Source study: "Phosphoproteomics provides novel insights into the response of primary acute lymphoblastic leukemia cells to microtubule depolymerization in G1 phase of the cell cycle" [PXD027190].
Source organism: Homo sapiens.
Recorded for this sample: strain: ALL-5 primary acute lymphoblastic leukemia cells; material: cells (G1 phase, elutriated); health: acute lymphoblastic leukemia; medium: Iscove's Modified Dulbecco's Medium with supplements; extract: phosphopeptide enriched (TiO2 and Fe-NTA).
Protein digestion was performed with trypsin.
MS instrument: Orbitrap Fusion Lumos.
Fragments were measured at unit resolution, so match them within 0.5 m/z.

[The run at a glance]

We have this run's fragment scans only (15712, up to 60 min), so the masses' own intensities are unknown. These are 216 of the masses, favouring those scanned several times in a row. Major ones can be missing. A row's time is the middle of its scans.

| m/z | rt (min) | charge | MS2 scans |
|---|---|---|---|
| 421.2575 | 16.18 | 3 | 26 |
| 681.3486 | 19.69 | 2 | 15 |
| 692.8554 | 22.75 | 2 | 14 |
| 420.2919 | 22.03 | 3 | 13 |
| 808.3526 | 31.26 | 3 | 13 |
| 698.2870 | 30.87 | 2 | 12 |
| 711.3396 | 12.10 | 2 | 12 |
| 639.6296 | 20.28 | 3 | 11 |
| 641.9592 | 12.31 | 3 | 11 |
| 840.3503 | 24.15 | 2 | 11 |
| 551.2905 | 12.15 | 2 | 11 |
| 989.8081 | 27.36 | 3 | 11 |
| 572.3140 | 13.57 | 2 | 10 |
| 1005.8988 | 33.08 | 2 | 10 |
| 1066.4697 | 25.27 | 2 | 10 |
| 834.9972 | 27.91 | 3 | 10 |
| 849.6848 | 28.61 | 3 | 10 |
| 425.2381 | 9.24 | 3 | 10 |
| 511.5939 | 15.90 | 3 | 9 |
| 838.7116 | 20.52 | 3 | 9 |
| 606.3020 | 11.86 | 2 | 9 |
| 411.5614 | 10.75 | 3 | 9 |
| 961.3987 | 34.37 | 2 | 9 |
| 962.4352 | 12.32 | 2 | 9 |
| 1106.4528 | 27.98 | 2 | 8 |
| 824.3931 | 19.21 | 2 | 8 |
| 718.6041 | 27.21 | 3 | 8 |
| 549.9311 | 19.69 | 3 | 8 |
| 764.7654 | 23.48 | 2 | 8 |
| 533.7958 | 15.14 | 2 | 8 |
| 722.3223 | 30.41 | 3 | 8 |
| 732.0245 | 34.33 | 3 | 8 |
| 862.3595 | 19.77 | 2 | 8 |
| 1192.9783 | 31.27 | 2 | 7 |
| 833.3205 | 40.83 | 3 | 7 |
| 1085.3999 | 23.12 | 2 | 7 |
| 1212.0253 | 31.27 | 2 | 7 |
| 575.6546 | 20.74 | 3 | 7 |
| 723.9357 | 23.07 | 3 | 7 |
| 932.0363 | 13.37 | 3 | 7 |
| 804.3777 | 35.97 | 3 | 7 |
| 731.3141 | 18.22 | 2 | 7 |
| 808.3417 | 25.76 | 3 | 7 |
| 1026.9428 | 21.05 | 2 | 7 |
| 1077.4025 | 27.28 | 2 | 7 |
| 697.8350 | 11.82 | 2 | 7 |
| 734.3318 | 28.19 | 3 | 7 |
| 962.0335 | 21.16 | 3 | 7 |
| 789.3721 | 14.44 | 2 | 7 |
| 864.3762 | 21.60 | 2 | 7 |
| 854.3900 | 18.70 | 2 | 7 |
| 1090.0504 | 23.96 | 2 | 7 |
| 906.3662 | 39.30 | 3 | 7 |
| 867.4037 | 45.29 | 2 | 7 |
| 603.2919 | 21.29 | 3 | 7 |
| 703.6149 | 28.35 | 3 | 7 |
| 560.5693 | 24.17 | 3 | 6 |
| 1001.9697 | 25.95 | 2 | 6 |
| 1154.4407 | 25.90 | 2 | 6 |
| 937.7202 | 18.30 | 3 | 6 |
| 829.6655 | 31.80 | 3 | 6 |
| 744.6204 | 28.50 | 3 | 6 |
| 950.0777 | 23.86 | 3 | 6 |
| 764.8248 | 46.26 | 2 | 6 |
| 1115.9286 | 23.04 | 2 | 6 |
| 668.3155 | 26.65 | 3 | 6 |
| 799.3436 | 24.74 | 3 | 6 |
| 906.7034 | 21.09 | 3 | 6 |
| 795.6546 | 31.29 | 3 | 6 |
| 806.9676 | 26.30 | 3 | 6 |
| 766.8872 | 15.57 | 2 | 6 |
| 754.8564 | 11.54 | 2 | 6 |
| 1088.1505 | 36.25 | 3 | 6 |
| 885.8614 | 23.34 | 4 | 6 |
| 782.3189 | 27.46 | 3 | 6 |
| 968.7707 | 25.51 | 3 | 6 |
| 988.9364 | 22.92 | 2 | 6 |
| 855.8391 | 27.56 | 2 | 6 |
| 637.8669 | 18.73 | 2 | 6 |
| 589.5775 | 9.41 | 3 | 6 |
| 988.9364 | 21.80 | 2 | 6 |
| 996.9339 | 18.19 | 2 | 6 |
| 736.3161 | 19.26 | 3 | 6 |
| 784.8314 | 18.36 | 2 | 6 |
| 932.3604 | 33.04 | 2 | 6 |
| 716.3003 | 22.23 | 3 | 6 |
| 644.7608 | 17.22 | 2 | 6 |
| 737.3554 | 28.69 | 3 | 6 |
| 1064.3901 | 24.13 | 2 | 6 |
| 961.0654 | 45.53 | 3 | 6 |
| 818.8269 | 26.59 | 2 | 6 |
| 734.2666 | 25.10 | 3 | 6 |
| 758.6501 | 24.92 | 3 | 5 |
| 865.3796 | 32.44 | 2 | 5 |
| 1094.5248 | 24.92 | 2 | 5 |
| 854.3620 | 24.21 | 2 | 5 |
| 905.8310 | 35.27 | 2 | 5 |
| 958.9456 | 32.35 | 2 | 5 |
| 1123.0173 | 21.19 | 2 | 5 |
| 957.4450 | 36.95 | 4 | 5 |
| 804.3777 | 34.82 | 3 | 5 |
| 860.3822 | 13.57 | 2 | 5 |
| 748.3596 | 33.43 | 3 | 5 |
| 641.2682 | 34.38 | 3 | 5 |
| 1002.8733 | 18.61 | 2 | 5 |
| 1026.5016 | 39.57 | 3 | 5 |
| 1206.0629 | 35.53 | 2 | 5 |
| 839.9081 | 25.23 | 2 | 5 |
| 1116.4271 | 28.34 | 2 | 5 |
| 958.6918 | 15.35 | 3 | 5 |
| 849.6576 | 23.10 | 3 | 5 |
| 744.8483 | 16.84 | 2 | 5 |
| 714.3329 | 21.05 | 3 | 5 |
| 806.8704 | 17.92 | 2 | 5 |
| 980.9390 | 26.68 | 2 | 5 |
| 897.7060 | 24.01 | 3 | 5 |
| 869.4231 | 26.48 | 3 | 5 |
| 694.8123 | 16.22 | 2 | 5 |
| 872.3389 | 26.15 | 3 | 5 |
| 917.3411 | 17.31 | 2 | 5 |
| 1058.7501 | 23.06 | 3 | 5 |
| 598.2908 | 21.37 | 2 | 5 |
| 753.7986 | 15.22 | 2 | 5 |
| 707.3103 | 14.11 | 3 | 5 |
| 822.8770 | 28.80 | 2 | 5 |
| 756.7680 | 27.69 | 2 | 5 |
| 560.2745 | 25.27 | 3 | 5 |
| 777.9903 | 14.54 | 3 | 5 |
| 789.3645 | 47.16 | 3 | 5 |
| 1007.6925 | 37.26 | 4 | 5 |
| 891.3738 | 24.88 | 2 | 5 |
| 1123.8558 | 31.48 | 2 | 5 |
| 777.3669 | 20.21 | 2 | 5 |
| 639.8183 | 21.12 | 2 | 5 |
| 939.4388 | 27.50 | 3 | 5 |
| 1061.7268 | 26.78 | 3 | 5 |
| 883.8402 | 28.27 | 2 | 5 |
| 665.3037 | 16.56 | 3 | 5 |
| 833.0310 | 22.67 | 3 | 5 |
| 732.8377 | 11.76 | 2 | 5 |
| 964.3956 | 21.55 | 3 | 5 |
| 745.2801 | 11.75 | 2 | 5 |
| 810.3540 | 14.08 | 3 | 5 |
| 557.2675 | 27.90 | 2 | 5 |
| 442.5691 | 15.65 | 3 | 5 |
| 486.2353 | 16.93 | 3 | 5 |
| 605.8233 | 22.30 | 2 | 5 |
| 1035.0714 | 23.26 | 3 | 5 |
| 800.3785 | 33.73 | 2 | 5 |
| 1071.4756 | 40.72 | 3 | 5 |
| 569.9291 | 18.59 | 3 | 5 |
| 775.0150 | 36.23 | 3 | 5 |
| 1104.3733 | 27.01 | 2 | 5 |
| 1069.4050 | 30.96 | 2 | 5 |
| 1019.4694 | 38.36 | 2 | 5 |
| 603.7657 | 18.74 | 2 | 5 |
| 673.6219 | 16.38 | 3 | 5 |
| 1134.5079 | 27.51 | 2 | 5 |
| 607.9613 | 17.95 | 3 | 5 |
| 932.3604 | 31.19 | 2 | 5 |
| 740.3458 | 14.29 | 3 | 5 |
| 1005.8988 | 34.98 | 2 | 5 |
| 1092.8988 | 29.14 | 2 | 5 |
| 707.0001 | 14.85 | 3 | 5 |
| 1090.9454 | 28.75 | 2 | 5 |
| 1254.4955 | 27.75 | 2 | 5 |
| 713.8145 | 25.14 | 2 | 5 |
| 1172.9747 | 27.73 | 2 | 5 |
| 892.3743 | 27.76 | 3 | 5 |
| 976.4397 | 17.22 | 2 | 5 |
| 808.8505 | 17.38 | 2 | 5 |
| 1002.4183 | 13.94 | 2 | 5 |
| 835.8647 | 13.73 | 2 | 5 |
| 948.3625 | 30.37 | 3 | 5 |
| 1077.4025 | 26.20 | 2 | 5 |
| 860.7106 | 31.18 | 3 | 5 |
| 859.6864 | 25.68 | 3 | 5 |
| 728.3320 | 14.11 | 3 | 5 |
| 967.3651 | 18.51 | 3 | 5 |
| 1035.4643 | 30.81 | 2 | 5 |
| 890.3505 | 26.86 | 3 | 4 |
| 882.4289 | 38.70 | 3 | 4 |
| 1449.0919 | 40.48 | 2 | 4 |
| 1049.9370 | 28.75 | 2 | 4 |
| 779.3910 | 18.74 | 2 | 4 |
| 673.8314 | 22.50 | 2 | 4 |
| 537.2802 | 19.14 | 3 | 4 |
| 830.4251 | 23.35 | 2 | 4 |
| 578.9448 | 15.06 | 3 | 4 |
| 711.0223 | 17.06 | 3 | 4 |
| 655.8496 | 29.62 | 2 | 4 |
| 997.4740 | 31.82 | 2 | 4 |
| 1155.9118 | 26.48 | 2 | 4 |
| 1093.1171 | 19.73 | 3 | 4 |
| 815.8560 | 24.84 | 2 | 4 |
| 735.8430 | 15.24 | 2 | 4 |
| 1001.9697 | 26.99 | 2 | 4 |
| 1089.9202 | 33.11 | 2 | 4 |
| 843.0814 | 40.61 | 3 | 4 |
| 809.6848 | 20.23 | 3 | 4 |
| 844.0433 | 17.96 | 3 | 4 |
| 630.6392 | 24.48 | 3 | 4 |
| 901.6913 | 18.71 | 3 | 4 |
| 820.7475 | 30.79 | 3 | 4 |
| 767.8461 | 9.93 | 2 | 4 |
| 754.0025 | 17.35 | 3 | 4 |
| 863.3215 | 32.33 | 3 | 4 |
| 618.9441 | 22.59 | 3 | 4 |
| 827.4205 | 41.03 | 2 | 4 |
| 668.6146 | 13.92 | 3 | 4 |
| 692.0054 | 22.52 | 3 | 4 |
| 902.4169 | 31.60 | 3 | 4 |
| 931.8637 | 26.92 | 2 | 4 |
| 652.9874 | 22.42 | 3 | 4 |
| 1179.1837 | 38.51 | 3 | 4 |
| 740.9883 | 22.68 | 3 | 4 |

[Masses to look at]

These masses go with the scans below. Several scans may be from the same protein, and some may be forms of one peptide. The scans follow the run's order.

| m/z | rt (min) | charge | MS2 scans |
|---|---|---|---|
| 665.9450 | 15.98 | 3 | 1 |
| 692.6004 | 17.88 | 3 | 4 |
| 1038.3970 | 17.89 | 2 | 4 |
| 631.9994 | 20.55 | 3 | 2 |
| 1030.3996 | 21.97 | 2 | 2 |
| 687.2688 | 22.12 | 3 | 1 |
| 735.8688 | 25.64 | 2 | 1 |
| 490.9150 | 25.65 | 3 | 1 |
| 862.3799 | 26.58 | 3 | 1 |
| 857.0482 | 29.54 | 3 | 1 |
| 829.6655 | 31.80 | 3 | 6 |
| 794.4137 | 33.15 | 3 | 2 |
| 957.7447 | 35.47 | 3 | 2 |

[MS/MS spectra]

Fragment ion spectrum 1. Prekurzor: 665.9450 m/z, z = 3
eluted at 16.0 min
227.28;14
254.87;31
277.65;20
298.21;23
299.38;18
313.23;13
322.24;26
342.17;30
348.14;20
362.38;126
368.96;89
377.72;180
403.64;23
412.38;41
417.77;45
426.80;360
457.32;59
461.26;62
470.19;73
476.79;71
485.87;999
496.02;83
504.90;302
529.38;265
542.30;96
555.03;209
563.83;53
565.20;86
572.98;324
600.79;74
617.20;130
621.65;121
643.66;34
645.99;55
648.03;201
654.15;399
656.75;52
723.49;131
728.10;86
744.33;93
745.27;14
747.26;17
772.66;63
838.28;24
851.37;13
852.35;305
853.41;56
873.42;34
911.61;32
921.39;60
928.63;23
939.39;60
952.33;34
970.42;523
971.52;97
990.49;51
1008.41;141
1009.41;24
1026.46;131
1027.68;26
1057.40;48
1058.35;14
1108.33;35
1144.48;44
Matched peaks:
y2 +M(+15.99)R	322.24
y4 +GY	542.30
y6 +DS	744.33
y7 +E	873.42
y8 +P	970.42
y8++	485.87
y9 +S	1057.40
y9++	529.38
y10 +S	1144.48
y10++	572.98
b5	723.49
b5++	362.38
b6 +E	852.35
b6++	426.80
b7 +S	939.39
b8 +S	1026.46
b12++	728.10
y8-H2O++	476.79
y10-H2O++	563.83
b3-H3PO4	457.32
b6-H3PO4++	377.72
b7-H2O	921.39
b8-H3PO4	928.63
b8-H2O	1008.41
b8-H2O++	504.90
y6 iso1	745.27
b6 iso1	853.41
y8 iso1	971.52
b8-H2O iso1	1009.41
y9 iso1	1058.35
Peptide call: (+229.16)-ASS(+79.97)PAESSPEDSGYM(+15.99)R
Probability: 0.75
Alternative assignments: (+229.16)-AS(+79.97)SPAESSPEDSGYM(+15.99)R 0.20
Positional isomers that this scan does not fully resolve.
From: Insulin receptor substrate 2 (IRS2, Q9Y4H2)

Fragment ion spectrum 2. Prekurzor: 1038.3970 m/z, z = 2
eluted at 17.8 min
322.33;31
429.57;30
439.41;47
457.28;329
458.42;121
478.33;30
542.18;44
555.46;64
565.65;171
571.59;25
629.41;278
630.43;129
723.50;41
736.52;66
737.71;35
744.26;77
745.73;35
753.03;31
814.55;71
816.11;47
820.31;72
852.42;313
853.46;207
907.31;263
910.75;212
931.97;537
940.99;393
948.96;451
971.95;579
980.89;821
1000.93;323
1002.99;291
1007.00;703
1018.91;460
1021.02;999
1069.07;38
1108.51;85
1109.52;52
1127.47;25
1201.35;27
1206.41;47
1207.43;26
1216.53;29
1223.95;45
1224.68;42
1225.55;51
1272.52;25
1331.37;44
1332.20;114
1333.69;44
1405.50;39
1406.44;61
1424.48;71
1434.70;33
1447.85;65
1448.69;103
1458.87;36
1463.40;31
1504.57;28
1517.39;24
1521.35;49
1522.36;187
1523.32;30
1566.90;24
Matched peaks:
y2 +M(+15.99)R	322.33
y4 +GY	542.18
y5 +S	629.41
y6 +D	744.26
y12	1424.48
b5	723.50
b6 +E	852.42
b10	1332.20
y10-H2O	1206.41
y12-H2O	1406.44
y13-NH3	1504.57
b3-H3PO4	457.28
b3-H3PO4 iso1	458.42
y5 iso1	630.43
b6 iso1	853.46
Peptide call: (+229.16)-ASS(+79.97)PAESS(+79.97)PEDSGYM(+15.99)R
Probability: 0.60
Alternative assignments: (+229.16)-AS(+79.97)SPAESS(+79.97)PEDSGYM(+15.99)R 0.15; (+229.16)-ASS(+79.97)PAES(+79.97)SPEDSGYM(+15.99)R 0.10; none of these 0.15
Positional isomers that this scan does not fully resolve.
From: Insulin receptor substrate 2 (IRS2, Q9Y4H2)

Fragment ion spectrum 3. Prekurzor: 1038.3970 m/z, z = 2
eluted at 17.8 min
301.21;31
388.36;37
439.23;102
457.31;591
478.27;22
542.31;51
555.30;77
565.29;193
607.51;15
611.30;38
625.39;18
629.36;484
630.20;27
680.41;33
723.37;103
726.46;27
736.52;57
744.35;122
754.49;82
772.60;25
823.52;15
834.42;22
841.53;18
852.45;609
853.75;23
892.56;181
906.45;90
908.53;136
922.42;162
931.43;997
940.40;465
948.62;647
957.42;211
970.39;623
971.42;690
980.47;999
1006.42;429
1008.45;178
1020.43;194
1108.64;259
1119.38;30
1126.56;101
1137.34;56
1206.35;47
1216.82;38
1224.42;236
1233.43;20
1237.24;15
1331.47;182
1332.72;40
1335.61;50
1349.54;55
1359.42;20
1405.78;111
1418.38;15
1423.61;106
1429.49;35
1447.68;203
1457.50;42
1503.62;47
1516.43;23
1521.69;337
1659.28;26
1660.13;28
Matched peaks:
y4	542.31
y5 +S	629.36
y6 +D	744.35
y8 +PE	970.39
y9 +S(+79.97)	1137.34
y10 +S	1224.42
y13 +PAE	1521.69
b1 +(+229.16)-A	301.21
b2 +S	388.36
b3 +S(+79.97)	555.30
b5 +PA	723.37
b6 +E	852.45
b10	1332.72
b11 +D	1447.68
y5-H2O	611.30
y6-H2O	726.46
y9-H2O	1119.38
y10-H3PO4	1126.56
y10-H2O	1206.35
y11-H2O	1335.61
y13-H3PO4	1423.61
y13-H2O	1503.62
b3-H3PO4	457.31
b5-H3PO4	625.39
b6-H3PO4	754.49
b6-H2O	834.42
b7-H3PO4	841.53
b7-NH3	922.42
b8-H3PO4	1008.45
b11-H3PO4	1349.54
b11-H2O	1429.49
b12-H2O	1516.43
y5 iso1	630.20
Peptide call: (+229.16)-ASS(+79.97)PAESS(+79.97)PEDSGYM(+15.99)R
Probability: 0.95
From: Insulin receptor substrate 2 (IRS2, Q9Y4H2)

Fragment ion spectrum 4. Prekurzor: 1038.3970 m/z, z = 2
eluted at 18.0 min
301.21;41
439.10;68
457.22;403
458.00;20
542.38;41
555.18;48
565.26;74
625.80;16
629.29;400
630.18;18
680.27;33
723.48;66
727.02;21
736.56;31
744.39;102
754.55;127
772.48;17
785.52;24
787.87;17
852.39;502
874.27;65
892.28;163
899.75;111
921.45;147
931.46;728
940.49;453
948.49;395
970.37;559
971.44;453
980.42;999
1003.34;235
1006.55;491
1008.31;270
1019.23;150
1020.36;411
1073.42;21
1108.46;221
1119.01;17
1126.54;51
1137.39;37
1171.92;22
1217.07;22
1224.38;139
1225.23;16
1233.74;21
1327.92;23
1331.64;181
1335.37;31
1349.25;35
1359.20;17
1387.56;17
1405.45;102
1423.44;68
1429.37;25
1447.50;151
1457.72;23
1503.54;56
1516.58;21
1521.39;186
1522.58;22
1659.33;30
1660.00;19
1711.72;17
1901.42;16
The same precursor as scan 3 and at about the same time. The peaks in common include scan 3's b11, y4, y5, y6, y8, y9, y10 and y13.
Matched peaks:
y4	542.38
y5 +S	629.29
y6 +D	744.39
y8 +PE	970.37
y9 +S(+79.97)	1137.39
y10 +S	1224.38
y13 +PAE	1521.39
b1 +(+229.16)-A	301.21
b3 +SS(+79.97)	555.18
b5 +PA	723.48
b6 +E	852.39
b11	1447.50
y10-H3PO4	1126.54
y11-H2O	1335.37
y13-H3PO4	1423.44
y13-H2O	1503.54
b3-H3PO4	457.22
b6-H3PO4	754.55
b7-H2O	921.45
b8-H3PO4	1008.31
b11-H2O	1429.37
b12-H2O	1516.58
y5 iso1	630.18
y10 iso1	1225.23
y13 iso1	1522.58
Peptide call: (+229.16)-ASS(+79.97)PAESS(+79.97)PEDSGYM(+15.99)R
Probability: 0.75
Alternative assignments: (+229.16)-ASS(+79.97)PAES(+79.97)SPEDSGYM(+15.99)R 0.10; (+229.16)-AS(+79.97)SPAESS(+79.97)PEDSGYM(+15.99)R 0.05
Positional isomers that this scan does not fully resolve.
From: Insulin receptor substrate 2 (IRS2, Q9Y4H2)

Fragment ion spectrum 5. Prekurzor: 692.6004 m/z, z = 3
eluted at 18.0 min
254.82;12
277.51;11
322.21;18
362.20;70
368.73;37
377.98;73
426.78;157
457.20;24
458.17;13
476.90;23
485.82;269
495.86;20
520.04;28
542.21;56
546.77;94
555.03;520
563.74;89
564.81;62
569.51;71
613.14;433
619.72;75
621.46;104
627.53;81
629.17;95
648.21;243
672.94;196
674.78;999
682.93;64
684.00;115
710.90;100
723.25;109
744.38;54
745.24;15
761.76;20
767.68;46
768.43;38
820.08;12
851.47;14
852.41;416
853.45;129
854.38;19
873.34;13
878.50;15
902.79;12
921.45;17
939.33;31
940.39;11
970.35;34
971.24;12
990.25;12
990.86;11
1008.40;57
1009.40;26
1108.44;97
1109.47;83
Same neutral mass as scan 3, in a different charge state and at about the same time. Recurring here: scan 3's b3, b5, b6, y4, y5, y6 and y8.
Matched peaks:
y4	542.21
y5 +S	629.17
y6 +D	744.38
y8 +PE	970.35
y8++	485.82
y9++ +S(+79.97)	569.51
y10++ +S	613.14
b3 +(+229.16)-ASS(+79.97)	555.03
b5 +PA	723.25
b6 +E	852.41
b6++	426.78
b7 +S	939.33
b12++	767.68
y9-H3PO4++	520.04
y10-H3PO4++	563.74
b3-H3PO4	457.20
b8-H3PO4	1008.40
y6 iso1	745.24
b6 iso1	853.45
b7 iso1	940.39
y8 iso1	971.24
b8-H3PO4 iso1	1009.40
Peptide call: (+229.16)-ASS(+79.97)PAESS(+79.97)PEDSGYM(+15.99)R
Probability: 0.75
Alternative assignments: (+229.16)-AS(+79.97)SPAESS(+79.97)PEDSGYM(+15.99)R 0.25
Positional isomers that this scan does not fully resolve.
From: Insulin receptor substrate 2 (IRS2, Q9Y4H2)

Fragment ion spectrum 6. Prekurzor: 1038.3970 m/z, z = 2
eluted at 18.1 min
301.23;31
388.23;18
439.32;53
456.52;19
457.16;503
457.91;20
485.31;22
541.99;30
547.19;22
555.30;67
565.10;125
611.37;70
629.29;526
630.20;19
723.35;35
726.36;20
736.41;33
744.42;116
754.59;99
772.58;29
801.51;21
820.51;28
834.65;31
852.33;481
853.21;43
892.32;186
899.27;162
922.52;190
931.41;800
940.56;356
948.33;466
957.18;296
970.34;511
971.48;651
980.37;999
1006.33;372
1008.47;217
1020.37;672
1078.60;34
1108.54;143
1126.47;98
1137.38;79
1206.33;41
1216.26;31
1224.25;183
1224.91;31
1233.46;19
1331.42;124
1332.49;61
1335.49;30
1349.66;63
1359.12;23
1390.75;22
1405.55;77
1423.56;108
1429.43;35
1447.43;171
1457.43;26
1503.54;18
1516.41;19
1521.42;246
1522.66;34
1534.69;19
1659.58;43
The same precursor as scan 3 and at about the same time. The peaks in common include that scan's b11, y4, y5, y6, y8, y9, y10 and y13.
Matched peaks:
y3 +YM(+15.99)R	485.31
y4 +G	541.99
y5 +S	629.29
y6 +D	744.42
y8 +PE	970.34
y9 +S(+79.97)	1137.38
y10 +S	1224.25
y13 +PAE	1521.42
b1 +(+229.16)-A	301.23
b2 +S	388.23
b3 +S(+79.97)	555.30
b5 +PA	723.35
b6 +E	852.33
b11	1447.43
y5-H2O	611.37
y10-H3PO4	1126.47
y10-H2O	1206.33
y11-H2O	1335.49
y13-H3PO4	1423.56
y13-H2O	1503.54
b3-H3PO4	457.16
b6-H3PO4	754.59
b8-H3PO4	1008.47
b11-H3PO4	1349.66
b11-H2O	1429.43
b12-H2O	1516.41
y5 iso1	630.20
b6 iso1	853.21
Peptide call: (+229.16)-ASS(+79.97)PAESS(+79.97)PEDSGYM(+15.99)R
Probability: 0.95
From: Insulin receptor substrate 2 (IRS2, Q9Y4H2)

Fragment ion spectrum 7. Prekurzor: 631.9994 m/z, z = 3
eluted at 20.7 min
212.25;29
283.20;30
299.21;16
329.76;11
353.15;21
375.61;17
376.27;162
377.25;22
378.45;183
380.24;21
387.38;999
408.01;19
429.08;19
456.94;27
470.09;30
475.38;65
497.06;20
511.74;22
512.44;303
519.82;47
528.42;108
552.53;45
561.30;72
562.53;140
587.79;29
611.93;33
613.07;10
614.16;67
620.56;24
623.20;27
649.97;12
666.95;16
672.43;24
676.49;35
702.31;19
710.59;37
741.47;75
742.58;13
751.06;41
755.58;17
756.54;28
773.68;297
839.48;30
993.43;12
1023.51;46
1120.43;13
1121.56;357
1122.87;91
Matched peaks:
y1 +K(+229.16)	376.27
y2 +V	475.38
y3 +S	562.53
y4 +N	676.49
y5 +P	773.68
y5++	387.38
y8++ +PGQ	528.42
y9++ +S(+79.97)	611.93
b5	672.43
b6 +S(+79.97)	839.48
b8 +PG	993.43
b9 +Q	1121.56
b12++ +PNS	710.59
y5-NH3	756.54
y5-H2O++	378.45
b6-H3PO4	741.47
b9-H3PO4	1023.51
b9-H3PO4++	512.44
b13-H2O++	751.06
y1 iso1	377.25
b6-H3PO4 iso1	742.58
Peptide call: (+229.16)-LGASNS(+79.97)PGQPNSVK(+229.16)
Probability: 0.98
From: RNA-binding protein 25 (RBM25, P49756)

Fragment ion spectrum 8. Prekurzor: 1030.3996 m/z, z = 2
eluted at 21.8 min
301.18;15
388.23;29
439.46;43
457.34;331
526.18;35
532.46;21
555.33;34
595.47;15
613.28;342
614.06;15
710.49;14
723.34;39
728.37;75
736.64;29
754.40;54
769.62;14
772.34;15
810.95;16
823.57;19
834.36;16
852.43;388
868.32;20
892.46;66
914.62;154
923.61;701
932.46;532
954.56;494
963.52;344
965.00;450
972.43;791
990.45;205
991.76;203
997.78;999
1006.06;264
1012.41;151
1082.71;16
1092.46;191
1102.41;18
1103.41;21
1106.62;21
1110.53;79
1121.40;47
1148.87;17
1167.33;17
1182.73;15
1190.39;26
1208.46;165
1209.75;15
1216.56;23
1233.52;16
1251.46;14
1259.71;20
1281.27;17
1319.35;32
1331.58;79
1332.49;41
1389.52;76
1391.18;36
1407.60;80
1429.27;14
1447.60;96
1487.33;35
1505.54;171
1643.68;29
Compared with scan 3, this peptide measures about 15.99 Da lighter. Shared peaks include that scan's b2, b3, b5, b6 and b11. Moved by the same mass: scan 3's y4 to 526.18, y5 to 613.28, y6 to 728.37, y8 to 954.56, y9 to 1121.40.
Matched peaks:
y4	526.18
y5 +S	613.28
y6 +D	728.37
y8 +PE	954.56
y9 +S(+79.97)	1121.40
y10 +S	1208.46
y13 +PAE	1505.54
b2 +(+229.16)-AS	388.23
b3 +S(+79.97)	555.33
b5 +PA	723.34
b6 +E	852.43
b8 +SS(+79.97)	1106.62
b11 +PED	1447.60
y9-H2O	1103.41
y10-H3PO4	1110.53
y10-H2O	1190.39
y13-H3PO4	1407.60
b3-H3PO4	457.34
b6-H3PO4	754.40
b6-H2O	834.36
Peptide call: (+229.16)-ASS(+79.97)PAESS(+79.97)PEDSGYMR
Probability: 0.95
From: Insulin receptor substrate 2 (IRS2, Q9Y4H2)

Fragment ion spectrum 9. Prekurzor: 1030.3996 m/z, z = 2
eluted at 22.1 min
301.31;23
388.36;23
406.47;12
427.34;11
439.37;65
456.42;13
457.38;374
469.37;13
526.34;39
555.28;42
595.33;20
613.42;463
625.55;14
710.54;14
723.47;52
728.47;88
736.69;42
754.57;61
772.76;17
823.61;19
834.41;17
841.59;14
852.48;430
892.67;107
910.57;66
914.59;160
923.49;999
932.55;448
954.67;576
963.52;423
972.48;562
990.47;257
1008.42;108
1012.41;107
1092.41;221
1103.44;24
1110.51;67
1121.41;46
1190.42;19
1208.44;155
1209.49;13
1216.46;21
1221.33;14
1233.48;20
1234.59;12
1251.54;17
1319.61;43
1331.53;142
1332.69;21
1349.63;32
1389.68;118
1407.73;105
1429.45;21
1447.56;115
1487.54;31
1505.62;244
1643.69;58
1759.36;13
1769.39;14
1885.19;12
Same precursor as scan 8 and at about the same time. Recurring here: that scan's b11, y4, y5, y6, y8, y9, y10 and y13.
Matched peaks:
y3 +YMR	469.37
y4 +G	526.34
y5 +S	613.42
y6 +D	728.47
y8 +PE	954.67
y9 +S(+79.97)	1121.41
y10 +S	1208.44
y13 +PAE	1505.62
b1 +(+229.16)-A	301.31
b2 +S	388.36
b3 +S(+79.97)	555.28
b5 +PA	723.47
b6 +E	852.48
b11	1447.56
y9-H2O	1103.44
y10-H3PO4	1110.51
y11-H2O	1319.61
y13-H3PO4	1407.73
y13-H2O	1487.54
b3-H3PO4	457.38
b5-H3PO4	625.55
b6-H3PO4	754.57
b6-H2O	834.41
b7-H3PO4	841.59
b8-H3PO4	1008.42
b10-H3PO4	1234.59
b11-H3PO4	1349.63
b11-H2O	1429.45
y10 iso1	1209.49
Peptide call: (+229.16)-ASS(+79.97)PAESS(+79.97)PEDSGYMR
Probability: 0.95
From: Insulin receptor substrate 2 (IRS2, Q9Y4H2)

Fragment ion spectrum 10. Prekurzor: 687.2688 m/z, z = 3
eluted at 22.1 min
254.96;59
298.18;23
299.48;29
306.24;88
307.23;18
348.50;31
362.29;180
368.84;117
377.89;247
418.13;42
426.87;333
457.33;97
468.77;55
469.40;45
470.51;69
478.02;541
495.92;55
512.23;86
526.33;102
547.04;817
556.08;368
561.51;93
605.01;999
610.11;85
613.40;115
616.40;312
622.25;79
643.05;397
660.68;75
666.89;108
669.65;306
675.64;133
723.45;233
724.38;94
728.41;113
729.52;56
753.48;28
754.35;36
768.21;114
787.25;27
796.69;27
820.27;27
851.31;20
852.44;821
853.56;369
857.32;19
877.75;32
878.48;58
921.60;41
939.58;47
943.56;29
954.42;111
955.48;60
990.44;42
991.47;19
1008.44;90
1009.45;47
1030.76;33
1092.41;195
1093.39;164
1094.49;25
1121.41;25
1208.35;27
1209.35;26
The same neutral mass as scan 8, in a different charge state and at about the same time. The peaks in common include scan 8's b5, b6, y4, y5, y6, y8 and y9.
Matched peaks:
y2 +MR	306.24
y3 +Y	469.40
y4 +G	526.33
y5 +S	613.40
y6 +D	728.41
y8 +PE	954.42
y8++	478.02
y9 +S(+79.97)	1121.41
y9++	561.51
y10++ +S	605.01
y11++ +E	669.65
y13++ +PA	753.48
b5	723.45
b5++	362.29
b6 +E	852.44
b6++	426.87
b7 +S	939.58
b10++ +S(+79.97)PE	666.89
b12++ +DS	768.21
b15++ +GYM	943.56
y8-H2O++	468.77
y9-H3PO4++	512.23
y10-H3PO4++	556.08
b3-H3PO4	457.33
b6-H3PO4++	377.89
b8-H3PO4	1008.44
b11-H3PO4++	675.64
y6 iso1	729.52
b6 iso1	853.56
y8 iso1	955.48
b8-H3PO4 iso1	1009.45
Peptide call: (+229.16)-ASS(+79.97)PAESS(+79.97)PEDSGYMR
Probability: 0.75
Alternative assignments: (+229.16)-AS(+79.97)SPAESS(+79.97)PEDSGYMR 0.20
Positional isomers that this scan does not fully resolve.
From: Insulin receptor substrate 2 (IRS2, Q9Y4H2)

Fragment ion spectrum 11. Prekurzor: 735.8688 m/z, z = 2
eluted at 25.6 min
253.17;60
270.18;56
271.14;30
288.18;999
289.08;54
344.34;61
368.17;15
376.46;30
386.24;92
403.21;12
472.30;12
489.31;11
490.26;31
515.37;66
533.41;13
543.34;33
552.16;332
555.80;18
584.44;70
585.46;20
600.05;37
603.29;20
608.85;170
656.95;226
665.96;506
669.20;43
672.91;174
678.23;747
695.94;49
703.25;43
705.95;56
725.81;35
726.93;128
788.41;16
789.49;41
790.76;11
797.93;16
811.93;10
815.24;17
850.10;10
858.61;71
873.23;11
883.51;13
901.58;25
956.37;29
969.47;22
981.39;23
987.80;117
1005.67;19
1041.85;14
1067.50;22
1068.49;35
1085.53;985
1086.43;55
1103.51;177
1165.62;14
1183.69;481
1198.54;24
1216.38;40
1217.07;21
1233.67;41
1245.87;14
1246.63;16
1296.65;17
Matched peaks:
y2 +IR	288.18
y4 +SD	490.26
y5 +I	603.29
y6 +W	789.49
y7 +S(+79.97)	956.37
y8 +E	1085.53
b2 +(+229.16)-RE	515.37
b5 +S(+79.97)WI	981.39
b7 +SD	1183.69
b8 +I	1296.65
y2-H2O	270.18
y7-H3PO4	858.61
y8-H3PO4	987.80
y8-H2O	1067.50
b3-H3PO4	584.44
b5-H3PO4	883.51
b8-H3PO4	1198.54
b8-H3PO4++	600.05
precursor-H2O++	726.93
y8 iso1	1086.43
Peptide call: (+229.16)-RES(+79.97)WISDIR
Probability: 0.98
From: Coronin-7 (CORO7, P57737)

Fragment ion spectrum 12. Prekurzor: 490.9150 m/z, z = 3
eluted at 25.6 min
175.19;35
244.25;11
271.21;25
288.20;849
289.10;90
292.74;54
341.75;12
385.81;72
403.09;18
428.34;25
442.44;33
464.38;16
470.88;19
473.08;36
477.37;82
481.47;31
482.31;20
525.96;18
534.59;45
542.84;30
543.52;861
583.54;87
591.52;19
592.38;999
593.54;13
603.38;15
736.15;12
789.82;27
Matched peaks:
y1 +R	175.19
y2 +I	288.20
y5 +ISD	603.38
b7++	592.38
y2-NH3	271.21
b3-H3PO4++	292.74
b4-H3PO4++	385.81
b5-H3PO4++	442.44
b7-H2O++	583.54
y8++ or b7-H3PO4++	543.52
Peptide call: (+229.16)-RES(+79.97)WISDIR
Probability: 0.99
From: Coronin-7 (CORO7, P57737)

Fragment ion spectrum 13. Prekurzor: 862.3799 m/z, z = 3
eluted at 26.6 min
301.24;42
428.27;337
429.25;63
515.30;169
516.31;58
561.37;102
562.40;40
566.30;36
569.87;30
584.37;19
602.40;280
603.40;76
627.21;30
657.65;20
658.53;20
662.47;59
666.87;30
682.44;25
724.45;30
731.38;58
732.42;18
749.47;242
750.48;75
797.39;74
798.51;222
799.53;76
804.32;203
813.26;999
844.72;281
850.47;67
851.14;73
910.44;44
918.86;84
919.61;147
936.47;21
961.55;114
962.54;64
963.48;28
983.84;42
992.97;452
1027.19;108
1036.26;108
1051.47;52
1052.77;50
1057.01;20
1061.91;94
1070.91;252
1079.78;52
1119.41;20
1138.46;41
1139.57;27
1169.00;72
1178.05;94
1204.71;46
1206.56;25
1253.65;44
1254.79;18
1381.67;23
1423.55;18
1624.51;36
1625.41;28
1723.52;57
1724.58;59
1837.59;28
Matched peaks:
y4	428.27
y5 +S	515.30
y6 +S	602.40
y7 +M(+15.99)	749.47
y9 +VL	961.55
y10 +Y(+79.97)	1204.71
y11++ +Q	666.87
y12++ +D	724.45
b1 +(+229.16)-A	301.24
b3 +PY	561.37
b4 +T	662.47
b7 +C(+57.02)GG	936.47
b8 +D	1051.47
b9 +S	1138.46
b10 +D	1253.65
b10++	627.21
b11 +Q	1381.67
b12 +Y(+79.97)	1624.51
b12++	813.26
b14++ +VL	918.86
b16++ +M(+15.99)S	1036.26
y6-H2O	584.37
y7-H2O	731.38
b11-H2O++	682.44
b16-H2O++	1027.19
b17-H2O++ or b17-NH3++	1070.91
y4 iso1	429.25
y5 iso1	516.31
b3 iso1	562.40
y6 iso1	603.40
y7 iso1	750.48
b9 iso1	1139.57
b10 iso1	1254.79
b12 iso1	1625.41
Peptide call: (+229.16)-APYTC(+57.02)GGDSDQY(+79.97)VLM(+15.99)SSPVGR
Probability: 0.99
From: Insulin receptor substrate 2 (IRS2, Q9Y4H2)

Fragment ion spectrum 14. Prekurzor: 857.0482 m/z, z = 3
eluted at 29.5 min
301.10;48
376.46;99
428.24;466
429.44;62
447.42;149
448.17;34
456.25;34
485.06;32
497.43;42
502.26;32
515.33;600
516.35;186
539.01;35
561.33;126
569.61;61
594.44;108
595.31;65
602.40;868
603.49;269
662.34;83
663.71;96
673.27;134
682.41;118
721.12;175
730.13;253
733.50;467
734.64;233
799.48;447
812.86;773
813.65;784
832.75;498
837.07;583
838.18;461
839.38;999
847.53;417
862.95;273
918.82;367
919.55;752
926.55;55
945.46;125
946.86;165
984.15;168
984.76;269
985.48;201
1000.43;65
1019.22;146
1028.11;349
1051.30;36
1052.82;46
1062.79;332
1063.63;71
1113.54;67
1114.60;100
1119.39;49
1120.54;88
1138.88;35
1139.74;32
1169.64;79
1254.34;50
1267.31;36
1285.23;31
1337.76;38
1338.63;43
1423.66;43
Compared with scan 13, the neutral mass is about 16.00 Da lighter. Recurring here: that scan's b1, b3, b4, b12++, b14++, y4, y5 and y6. Shifted by that mass, divided by the ion's charge: that scan's b16++ to 1028.11, y7 to 733.50, y9 to 945.46.
Matched peaks:
y4	428.24
y5 +S	515.33
y6 +S	602.40
y7 +M	733.50
y9 +VL	945.46
b1 +(+229.16)-A	301.10
b3 +PY	561.33
b4 +T	662.34
b12++	812.86
b14++ +VL	918.82
b15++ +M	984.76
b16++ +S	1028.11
b19++ +SPV	1169.64
y5-H2O	497.43
b11-H3PO4++	682.41
b16-H2O++	1019.22
b17-H2O++	1062.79
y4 iso1	429.44
y5 iso1	516.35
y6 iso1	603.49
y7 iso1	734.64
Peptide call: (+229.16)-APYTC(+57.02)GGDS(+79.97)DQYVLMSSPVGR
Probability: 0.75
Alternative assignments: (+229.16)-APYTC(+57.02)GGDSDQY(+79.97)VLMSSPVGR 0.20
Positional isomers that this scan does not fully resolve.
From: Insulin receptor substrate 2 (IRS2, Q9Y4H2)

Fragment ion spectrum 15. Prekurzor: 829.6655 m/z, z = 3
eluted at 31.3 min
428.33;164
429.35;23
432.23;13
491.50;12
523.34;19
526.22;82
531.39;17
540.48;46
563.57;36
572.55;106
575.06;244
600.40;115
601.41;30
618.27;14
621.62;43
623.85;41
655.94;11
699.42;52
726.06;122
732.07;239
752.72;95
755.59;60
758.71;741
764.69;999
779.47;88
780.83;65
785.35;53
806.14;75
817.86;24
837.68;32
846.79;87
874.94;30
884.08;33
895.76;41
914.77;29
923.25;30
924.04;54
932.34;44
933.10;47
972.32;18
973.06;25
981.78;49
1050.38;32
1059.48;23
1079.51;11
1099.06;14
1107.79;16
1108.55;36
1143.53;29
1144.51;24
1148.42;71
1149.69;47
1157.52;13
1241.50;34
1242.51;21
Matched peaks:
y4	526.22
y10++	623.85
b9	1241.50
b11++ +DF	752.72
y4-H3PO4	428.33
y10-H3PO4++	575.06
b9-H3PO4	1143.53
b9-H3PO4++	572.55
b14-H3PO4++	884.08
b17-H3PO4++	1059.48
y4-H3PO4 iso1	429.35
b9-H3PO4 iso1	1144.51
b9 iso1	1242.51
Peptide call: (+229.16)-AEGEAEEES(+79.97)DFDVFPSS(+79.97)PR
Probability: 0.50
Alternative assignments: (+229.16)-AEGEAEEES(+79.97)DFDVFPS(+79.97)SPR 0.05; none of these 0.45
Positional isomers that this scan does not fully resolve.
From: Hsp90 co-chaperone Cdc37-like 1 (CDC37L1, Q7L3B6), if the peptide is right

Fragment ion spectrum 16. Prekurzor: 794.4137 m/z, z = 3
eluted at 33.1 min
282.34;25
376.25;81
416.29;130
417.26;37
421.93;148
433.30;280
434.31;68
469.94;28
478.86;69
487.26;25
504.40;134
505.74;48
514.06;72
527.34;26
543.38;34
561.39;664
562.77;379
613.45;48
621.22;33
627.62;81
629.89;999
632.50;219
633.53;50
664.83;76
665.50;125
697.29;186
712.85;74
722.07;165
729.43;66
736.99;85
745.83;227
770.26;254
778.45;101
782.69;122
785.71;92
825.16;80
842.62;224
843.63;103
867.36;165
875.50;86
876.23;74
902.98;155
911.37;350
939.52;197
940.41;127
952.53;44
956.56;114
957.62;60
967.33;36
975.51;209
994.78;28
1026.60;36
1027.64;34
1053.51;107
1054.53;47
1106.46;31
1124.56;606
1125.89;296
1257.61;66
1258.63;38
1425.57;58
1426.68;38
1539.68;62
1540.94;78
Matched peaks:
y1 +K(+229.16)	376.25
y2 +G	433.30
y3 +A	504.40
y4 +G	561.39
y5 +A	632.50
y7 +PL	842.62
y7++	421.93
y8 +N	956.56
y8++	478.86
y13++	722.07
y14++ +I	778.45
b7	1053.51
b7++	527.34
b8 +A	1124.56
b11 +PGF	1425.57
b12 +N	1539.68
b14++ +PL	875.50
b15++ +A	911.37
y2-NH3	416.29
b4-H3PO4	613.45
b8-H3PO4	1026.60
b8++ or b9-H3PO4++	562.77
b6 or b16++	939.52
y2 iso1	434.31
y5 iso1	633.53
y7 iso1	843.63
y8 iso1	957.62
b7 iso1	1054.53
b11 iso1	1426.68
Peptide call: (+229.16)-SQS(+79.97)VDINAPGFNPLAGAGK(+229.16)
Probability: 0.65
Alternative assignments: (+229.16)-S(+79.97)QSVDINAPGFNPLAGAGK(+229.16) 0.35
Positional isomers that this scan does not fully resolve.
From: Oxidation resistance protein 1 (OXR1, Q8N573)

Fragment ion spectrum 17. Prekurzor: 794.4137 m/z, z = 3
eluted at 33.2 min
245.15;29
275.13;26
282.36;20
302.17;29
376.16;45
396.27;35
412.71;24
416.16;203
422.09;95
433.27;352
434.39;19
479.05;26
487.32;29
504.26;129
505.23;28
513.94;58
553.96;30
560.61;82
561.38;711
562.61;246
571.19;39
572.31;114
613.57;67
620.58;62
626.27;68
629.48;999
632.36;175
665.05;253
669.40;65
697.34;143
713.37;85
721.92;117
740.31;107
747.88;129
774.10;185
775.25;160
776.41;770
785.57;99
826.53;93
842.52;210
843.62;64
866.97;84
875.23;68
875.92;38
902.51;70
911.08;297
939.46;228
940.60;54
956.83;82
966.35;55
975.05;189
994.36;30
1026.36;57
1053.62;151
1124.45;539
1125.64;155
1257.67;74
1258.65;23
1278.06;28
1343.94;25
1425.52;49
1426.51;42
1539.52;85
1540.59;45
Matched peaks:
y1 +K(+229.16)	376.16
y2 +G	433.27
y3 +A	504.26
y4 +G	561.38
y5 +A	632.36
y7 +PL	842.52
y7++	422.09
y11	1257.67
y11++	629.48
y12++ +A	665.05
y13++ +N	721.92
b8	1124.45
b11 +PGF	1425.52
b11++	713.37
b15++	911.08
b17++ +GA	975.05
y2-NH3	416.16
y3-NH3	487.32
b14-H3PO4++	826.53
y10-NH3++ or y10-H2O++	572.31
b6 or b16++	939.46
y2 iso1	434.39
y3 iso1	505.23
y7 iso1	843.62
b8 iso1	1125.64
y11 iso1	1258.65
b11 iso1	1426.51
Peptide call: (+229.16)-SQS(+79.97)VDINAPGFNPLAGAGK(+229.16)
Probability: 0.80
Alternative assignments: (+229.16)-S(+79.97)QSVDINAPGFNPLAGAGK(+229.16) 0.20
Positional isomers that this scan does not fully resolve.
From: Oxidation resistance protein 1 (OXR1, Q8N573)

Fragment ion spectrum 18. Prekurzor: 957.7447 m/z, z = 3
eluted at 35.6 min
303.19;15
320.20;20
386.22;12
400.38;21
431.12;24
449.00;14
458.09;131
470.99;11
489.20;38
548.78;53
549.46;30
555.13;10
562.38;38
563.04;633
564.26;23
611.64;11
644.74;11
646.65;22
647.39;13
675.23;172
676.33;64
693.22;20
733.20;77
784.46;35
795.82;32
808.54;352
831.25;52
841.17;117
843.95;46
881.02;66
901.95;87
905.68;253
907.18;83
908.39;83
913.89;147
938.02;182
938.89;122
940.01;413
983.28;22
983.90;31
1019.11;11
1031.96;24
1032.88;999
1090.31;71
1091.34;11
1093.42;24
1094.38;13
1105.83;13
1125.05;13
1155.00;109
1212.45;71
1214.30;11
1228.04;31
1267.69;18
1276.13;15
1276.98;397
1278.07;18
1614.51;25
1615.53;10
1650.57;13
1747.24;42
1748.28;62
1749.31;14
Matched peaks:
y6	808.54
y7 +V	907.18
y9 +EG	1093.42
y13	1650.57
b6++	458.09
b8++ +PL	563.04
b11++ +PQD	733.20
b16++	1032.88
b17++ +D	1090.31
b18++ +E	1155.00
b19++ +D	1212.45
b20++ +E	1276.98
y3-H2O	431.12
b13-H3PO4++	841.17
b13-H2O++	881.02
b14-H3PO4++	905.68
b16-H3PO4++	983.90
y5-H2O or b10++	675.23
y9 iso1	1094.38
Peptide call: (+229.16)-LGNREDPLPQDS(+79.97)FEGVDEDEWD
Probability: 0.99
From: Coronin-7 (CORO7, P57737)

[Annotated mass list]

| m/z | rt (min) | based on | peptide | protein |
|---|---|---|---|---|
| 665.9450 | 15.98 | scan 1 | (+229.16)-ASS(+79.97)PAESSPEDSGYM(+15.99)R (site uncertain) | IRS2 |
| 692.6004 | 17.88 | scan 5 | (+229.16)-ASS(+79.97)PAESS(+79.97)PEDSGYM(+15.99)R (site uncertain) | IRS2 |
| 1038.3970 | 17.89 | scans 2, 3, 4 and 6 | (+229.16)-ASS(+79.97)PAESS(+79.97)PEDSGYM(+15.99)R | IRS2 |
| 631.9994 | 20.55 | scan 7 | (+229.16)-LGASNS(+79.97)PGQPNSVK(+229.16) | RBM25 |
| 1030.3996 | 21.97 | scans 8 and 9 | (+229.16)-ASS(+79.97)PAESS(+79.97)PEDSGYMR | IRS2 |
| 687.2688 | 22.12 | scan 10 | (+229.16)-ASS(+79.97)PAESS(+79.97)PEDSGYMR (site uncertain) | IRS2 |
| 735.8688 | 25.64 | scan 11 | (+229.16)-RES(+79.97)WISDIR | CORO7 |
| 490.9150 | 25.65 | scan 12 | (+229.16)-RES(+79.97)WISDIR | CORO7 |
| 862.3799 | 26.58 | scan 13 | (+229.16)-APYTC(+57.02)GGDSDQY(+79.97)VLM(+15.99)SSPVGR | IRS2 |
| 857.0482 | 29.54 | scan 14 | (+229.16)-APYTC(+57.02)GGDS(+79.97)DQYVLMSSPVGR (site uncertain) | IRS2 |
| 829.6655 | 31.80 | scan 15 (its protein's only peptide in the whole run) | (+229.16)-AEGEAEEES(+79.97)DFDVFPSS(+79.97)PR (uncertain) | CDC37L1, if the peptide is right (rests on one peptide) |
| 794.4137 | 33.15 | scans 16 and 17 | (+229.16)-SQS(+79.97)VDINAPGFNPLAGAGK(+229.16) (site uncertain) | OXR1 |
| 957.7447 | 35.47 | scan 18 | (+229.16)-LGNREDPLPQDS(+79.97)FEGVDEDEWD | CORO7 |

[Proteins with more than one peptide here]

- Scans 1, 2, 3, 4, 5, 6, 8, 9, 10, 13 and 14: 2 peptides of Insulin receptor substrate 2 (IRS2, Q9Y4H2). These scans cover residues 729-744 and 812-832 of its 1338 residues.
- Scans 11, 12 and 18: 2 peptides of Coronin-7 (CORO7, P57737). These scans cover residues 19-27 and 904-925 of its 925 residues.